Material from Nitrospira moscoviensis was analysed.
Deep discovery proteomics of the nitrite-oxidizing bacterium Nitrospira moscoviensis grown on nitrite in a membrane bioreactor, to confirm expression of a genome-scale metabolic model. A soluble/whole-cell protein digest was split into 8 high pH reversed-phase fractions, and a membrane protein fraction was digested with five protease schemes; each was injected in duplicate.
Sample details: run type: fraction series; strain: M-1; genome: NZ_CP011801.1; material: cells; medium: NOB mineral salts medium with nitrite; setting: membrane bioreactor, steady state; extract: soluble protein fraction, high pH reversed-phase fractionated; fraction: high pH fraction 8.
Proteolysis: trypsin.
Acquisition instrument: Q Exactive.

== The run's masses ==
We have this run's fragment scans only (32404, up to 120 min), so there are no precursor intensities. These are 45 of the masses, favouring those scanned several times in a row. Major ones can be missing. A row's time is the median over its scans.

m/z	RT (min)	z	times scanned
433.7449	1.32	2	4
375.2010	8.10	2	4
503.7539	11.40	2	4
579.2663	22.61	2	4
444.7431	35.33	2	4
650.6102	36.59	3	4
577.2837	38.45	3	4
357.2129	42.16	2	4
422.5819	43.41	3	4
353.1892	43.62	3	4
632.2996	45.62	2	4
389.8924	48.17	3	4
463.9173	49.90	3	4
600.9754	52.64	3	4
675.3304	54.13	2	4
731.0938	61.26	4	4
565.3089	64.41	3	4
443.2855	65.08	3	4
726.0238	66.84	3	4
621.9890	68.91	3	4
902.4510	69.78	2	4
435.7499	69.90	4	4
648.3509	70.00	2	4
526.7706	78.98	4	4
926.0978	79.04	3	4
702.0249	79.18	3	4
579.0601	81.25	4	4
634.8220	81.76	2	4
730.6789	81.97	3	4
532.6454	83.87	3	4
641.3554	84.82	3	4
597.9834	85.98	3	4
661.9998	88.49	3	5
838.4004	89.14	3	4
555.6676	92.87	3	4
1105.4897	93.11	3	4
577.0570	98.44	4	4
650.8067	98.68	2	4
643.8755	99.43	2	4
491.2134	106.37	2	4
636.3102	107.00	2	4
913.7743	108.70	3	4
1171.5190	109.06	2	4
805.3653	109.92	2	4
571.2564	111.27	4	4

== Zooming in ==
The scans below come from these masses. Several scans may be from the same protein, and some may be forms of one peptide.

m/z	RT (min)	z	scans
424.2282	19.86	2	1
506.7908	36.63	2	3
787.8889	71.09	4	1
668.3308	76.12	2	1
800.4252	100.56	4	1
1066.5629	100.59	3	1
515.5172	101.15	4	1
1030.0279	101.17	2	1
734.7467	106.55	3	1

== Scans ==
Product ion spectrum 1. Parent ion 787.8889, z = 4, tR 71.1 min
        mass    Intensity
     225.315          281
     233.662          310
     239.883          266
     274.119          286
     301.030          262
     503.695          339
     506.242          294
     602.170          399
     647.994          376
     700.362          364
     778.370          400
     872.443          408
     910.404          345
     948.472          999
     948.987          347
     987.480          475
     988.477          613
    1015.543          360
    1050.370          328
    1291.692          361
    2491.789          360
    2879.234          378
Best candidate: KTASYETELMVPHRDPITMAVC(cam)QEITK (possible)
Source protein: DUF6754 domain-containing protein (NITMOv2_3300, A0A0K2GFG0), if the peptide is right
Ion assignments:
778.370 y_6
948.472 y_8
910.404 b_8

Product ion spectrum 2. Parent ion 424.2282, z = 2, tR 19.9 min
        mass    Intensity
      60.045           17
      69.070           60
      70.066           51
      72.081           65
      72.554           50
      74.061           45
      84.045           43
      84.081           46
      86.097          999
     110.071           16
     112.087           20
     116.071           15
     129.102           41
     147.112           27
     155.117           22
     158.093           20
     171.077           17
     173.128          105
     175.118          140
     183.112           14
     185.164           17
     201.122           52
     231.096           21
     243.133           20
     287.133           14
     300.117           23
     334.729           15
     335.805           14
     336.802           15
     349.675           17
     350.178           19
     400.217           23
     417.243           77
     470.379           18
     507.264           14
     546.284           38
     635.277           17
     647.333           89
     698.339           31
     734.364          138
Best candidate: ISTELER (confident)
Source protein: Phosphate-specific transport system accessory protein PhoU (phoU, A0A0K2GJG8)
Ion assignments:
175.118 y_1
417.243 y_3
546.284 y_4
647.333 y_5
734.364 y_6
201.122 b_2
158.093 y_1-NH3
287.133 y_2-NH3
400.217 y_3-NH3
183.112 b_2-H2O
173.128 a_2
231.096 int(TE)
243.133 int(EL)
60.045 immonium S
74.061 immonium T
84.045 immonium E-H2O
86.097 immonium L/I
112.087 immonium R-NH3

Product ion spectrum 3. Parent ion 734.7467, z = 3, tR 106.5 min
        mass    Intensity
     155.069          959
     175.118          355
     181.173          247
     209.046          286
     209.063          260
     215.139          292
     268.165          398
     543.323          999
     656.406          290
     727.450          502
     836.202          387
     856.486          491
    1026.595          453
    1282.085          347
Best candidate: ATIITLLGNMFAVEAIPALSR selected as M+1 (probable)
Source protein: HEAT repeat domain-containing protein (NITMOv2_2020, A0A0K2GCX6)
Ion assignments:
175.118 y_1
543.323 y_5
656.406 y_6
727.450 y_7
856.486 y_8
1026.595 y_10
268.165 b_3-H2O
215.139 int(TI)

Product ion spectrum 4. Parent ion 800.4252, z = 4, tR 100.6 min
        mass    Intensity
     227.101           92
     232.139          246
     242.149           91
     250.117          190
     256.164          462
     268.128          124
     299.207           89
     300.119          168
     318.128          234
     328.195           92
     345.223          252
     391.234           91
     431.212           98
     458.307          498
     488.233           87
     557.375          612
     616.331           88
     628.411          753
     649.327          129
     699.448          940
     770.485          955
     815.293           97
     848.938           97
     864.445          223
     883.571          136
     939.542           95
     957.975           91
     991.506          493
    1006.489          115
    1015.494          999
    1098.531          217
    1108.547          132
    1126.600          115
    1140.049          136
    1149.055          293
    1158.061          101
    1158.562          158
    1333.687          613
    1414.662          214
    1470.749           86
Best candidate: STELGKPILYLTGAHDMSDPSTIAAAVILGR selected as M+1 (confident)
Source protein: DUF6754 domain-containing protein (NITMOv2_3300, A0A0K2GFG0)
Ion assignments:
232.139 y_2
345.223 y_3
458.307 y_4
557.375 y_5
628.411 y_6
699.448 y_7
770.485 y_8
883.571 y_9
318.128 b_3
431.212 b_4
488.233 b_5
616.331 b_6
939.542 b_9
848.938 b_16++
957.975 b_18++
1015.494 b_19++
1158.061 b_22++
328.195 y_3-NH3
300.119 b_3-H2O
1006.489 b_19-H2O++
1098.531 b_21-H2O++
1149.055 b_22-H2O++
242.149 int(AAV)
256.164 int(IAA)
299.207 int(LGK)
1158.562 b_22++ iso1

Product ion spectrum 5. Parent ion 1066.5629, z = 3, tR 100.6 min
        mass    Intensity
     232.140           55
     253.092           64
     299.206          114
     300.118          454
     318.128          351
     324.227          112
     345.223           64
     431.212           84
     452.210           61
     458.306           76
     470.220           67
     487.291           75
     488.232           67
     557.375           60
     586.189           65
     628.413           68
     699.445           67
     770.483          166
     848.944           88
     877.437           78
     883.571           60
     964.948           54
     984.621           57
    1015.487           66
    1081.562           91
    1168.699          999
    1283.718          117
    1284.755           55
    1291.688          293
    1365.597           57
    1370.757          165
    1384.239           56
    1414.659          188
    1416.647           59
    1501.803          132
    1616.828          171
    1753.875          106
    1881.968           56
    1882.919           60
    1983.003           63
Best candidate: STELGKPILYLTGAHDMSDPSTIAAAVILGR (confident)
Source protein: DUF6754 domain-containing protein (NITMOv2_3300, A0A0K2GFG0)
Ion assignments:
232.140 y_2
345.223 y_3
458.306 y_4
557.375 y_5
628.413 y_6
699.445 y_7
770.483 y_8
883.571 y_9
984.621 y_10
1168.699 y_12
1283.718 y_13
1370.757 y_14
1501.803 y_15
1616.828 y_16
1753.875 y_17
877.437 y_17++
1881.968 y_19
1983.003 y_20
1291.688 y_25++
1384.239 y_27++
318.128 b_3
431.212 b_4
488.232 b_5
848.944 b_16++
1015.487 b_19++
300.118 b_3-H2O
470.220 b_5-H2O
253.092 int(HD)
299.206 int(LGK)
324.227 int(PIL)
487.291 int(PILY)

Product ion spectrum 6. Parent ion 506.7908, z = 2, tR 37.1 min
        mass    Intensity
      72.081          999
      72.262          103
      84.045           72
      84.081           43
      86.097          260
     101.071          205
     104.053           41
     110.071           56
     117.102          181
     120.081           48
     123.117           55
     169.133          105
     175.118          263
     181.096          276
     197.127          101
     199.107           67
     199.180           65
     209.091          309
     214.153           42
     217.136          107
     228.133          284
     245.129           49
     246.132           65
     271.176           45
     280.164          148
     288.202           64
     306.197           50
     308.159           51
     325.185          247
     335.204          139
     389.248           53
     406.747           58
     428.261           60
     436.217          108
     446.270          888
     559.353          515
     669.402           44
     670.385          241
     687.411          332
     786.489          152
Best candidate: EPVQIGTLR (confident)
Source protein: DUF6754 domain-containing protein (NITMOv2_3300, A0A0K2GFG0)
Ion assignments:
175.118 y_1
288.202 y_2
389.248 y_3
446.270 y_4
559.353 y_5
687.411 y_6
271.176 y_2-NH3
428.261 y_4-H2O
669.402 y_6-H2O
670.385 y_6-NH3
335.204 y_6-H2O++
209.091 b_2-H2O
308.159 b_3-H2O
436.217 b_4-H2O
199.107 a_2
169.133 int(PV-CO)
197.127 int(PV)
228.133 int(VQ)
325.185 int(PVQ)
72.081 immonium V
84.045 immonium E-H2O
86.097 immonium L/I
101.071 immonium Q

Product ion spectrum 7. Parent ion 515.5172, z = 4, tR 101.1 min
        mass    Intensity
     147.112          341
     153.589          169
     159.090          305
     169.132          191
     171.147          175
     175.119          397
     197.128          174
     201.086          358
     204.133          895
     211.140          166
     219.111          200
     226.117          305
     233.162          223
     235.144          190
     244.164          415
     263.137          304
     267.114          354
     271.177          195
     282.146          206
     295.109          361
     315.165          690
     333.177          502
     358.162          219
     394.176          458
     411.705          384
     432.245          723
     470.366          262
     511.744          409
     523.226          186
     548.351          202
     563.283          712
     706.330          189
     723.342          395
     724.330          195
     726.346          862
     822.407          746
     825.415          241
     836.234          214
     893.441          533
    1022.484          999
Best candidate: IADHATNVAELVVYMVEGK (confident)
Source protein: Phosphate-specific transport system accessory protein PhoU (phoU, A0A0K2GJG8)
Ion assignments:
147.112 y_1
204.133 y_2
333.177 y_3
432.245 y_4
563.283 y_5
282.146 y_5++
726.346 y_6
825.415 y_7
219.111 b_4++
723.342 b_7
822.407 b_8
411.705 b_8++
893.441 b_9
1022.484 b_10
511.744 b_10++
315.165 y_3-H2O
201.086 int(AE)
235.144 int(VY-CO)
263.137 int(VY)
267.114 int(YM-CO)
295.109 int(YM)
394.176 int(VYM)

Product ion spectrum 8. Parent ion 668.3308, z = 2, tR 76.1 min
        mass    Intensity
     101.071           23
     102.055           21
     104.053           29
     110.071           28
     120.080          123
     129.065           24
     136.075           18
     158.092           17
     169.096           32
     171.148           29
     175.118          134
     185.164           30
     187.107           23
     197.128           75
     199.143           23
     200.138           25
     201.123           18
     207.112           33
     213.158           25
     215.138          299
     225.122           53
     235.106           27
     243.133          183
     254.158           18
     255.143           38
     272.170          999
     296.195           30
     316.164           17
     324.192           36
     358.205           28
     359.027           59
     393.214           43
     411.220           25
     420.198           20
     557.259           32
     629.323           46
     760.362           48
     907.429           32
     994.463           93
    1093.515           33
Best candidate: ELVSFMLEDPR (confident)
Source protein: Phosphate-specific transport system accessory protein PhoU (phoU, A0A0K2GJG8)
Ion assignments:
175.118 y_1
272.170 y_2
629.323 y_5
760.362 y_6
907.429 y_7
994.463 y_8
243.133 b_2
158.092 y_1-NH3
254.158 y_2-H2O
255.143 y_2-NH3
225.122 b_2-H2O
324.192 b_3-H2O
411.220 b_4-H2O
102.055 a_1
215.138 a_2
169.096 int(VS-H2O)
185.164 int(LV-CO)
187.107 int(VS)
207.112 int(SF-CO)
213.158 int(LV)
235.106 int(SF)
104.053 immonium M
120.080 immonium F

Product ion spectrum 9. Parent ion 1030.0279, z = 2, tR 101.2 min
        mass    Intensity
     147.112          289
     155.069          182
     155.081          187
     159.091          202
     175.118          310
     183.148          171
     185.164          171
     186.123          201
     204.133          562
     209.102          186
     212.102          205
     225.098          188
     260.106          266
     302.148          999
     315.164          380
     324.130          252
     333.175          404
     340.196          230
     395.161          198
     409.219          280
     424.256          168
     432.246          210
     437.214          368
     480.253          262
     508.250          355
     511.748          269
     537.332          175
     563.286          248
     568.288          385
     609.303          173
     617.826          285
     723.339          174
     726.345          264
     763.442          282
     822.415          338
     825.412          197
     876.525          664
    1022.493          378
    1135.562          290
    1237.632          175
Same neutral mass as scan 7, at another charge and at about the same time. Recurring here: that scan's b_10++, y_1, y_2, y_3, y_4, y_5, y_6 and y_7.
Best candidate: IADHATNVAELVVYMVEGK (confident)
Source protein: Phosphate-specific transport system accessory protein PhoU (phoU, A0A0K2GJG8)
Ion assignments:
147.112 y_1
204.133 y_2
333.175 y_3
432.246 y_4
563.286 y_5
726.345 y_6
825.412 y_7
1237.632 y_11
437.214 b_4
508.250 b_5
609.303 b_6
723.339 b_7
822.415 b_8
1022.493 b_10
511.748 b_10++
1135.562 b_11
568.288 b_11++
617.826 b_12++
186.123 y_2-H2O
315.164 y_3-H2O
409.219 a_4
480.253 a_5
209.102 int(HA)
324.130 int(ADH)

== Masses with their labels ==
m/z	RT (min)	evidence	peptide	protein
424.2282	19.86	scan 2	ISTELER	phoU
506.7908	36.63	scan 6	EPVQIGTLR	DUF6754 domain-containing protein (A0A0K2GFG0)
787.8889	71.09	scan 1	KTASYETELMVPHRDPITMAVC(cam)QEITK (uncertain)	DUF6754 domain-containing protein (A0A0K2GFG0), if the peptide is right
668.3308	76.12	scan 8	ELVSFMLEDPR	phoU
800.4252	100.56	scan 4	STELGKPILYLTGAHDMSDPSTIAAAVILGR selected as M+1	DUF6754 domain-containing protein (A0A0K2GFG0)
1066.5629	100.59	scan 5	STELGKPILYLTGAHDMSDPSTIAAAVILGR	DUF6754 domain-containing protein (A0A0K2GFG0)
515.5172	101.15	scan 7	IADHATNVAELVVYMVEGK	phoU
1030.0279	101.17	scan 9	IADHATNVAELVVYMVEGK	phoU
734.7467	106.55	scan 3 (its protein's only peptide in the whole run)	ATIITLLGNMFAVEAIPALSR selected as M+1	HEAT repeat domain-containing protein (A0A0K2GCX6) (rests on one peptide)

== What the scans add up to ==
- Scans 2, 7, 8 and 9: 3 peptides of Phosphate-specific transport system accessory protein PhoU (phoU, A0A0K2GJG8). These scans cover residues 86-92, 165-175 and 193-211 of its 230 residues.
- Scans 4, 5 and 6: 2 peptides of DUF6754 domain-containing protein (NITMOv2_3300, A0A0K2GFG0). These scans cover residues 200-230 and 363-371 of its 413 residues. Scan 1 may belong here too.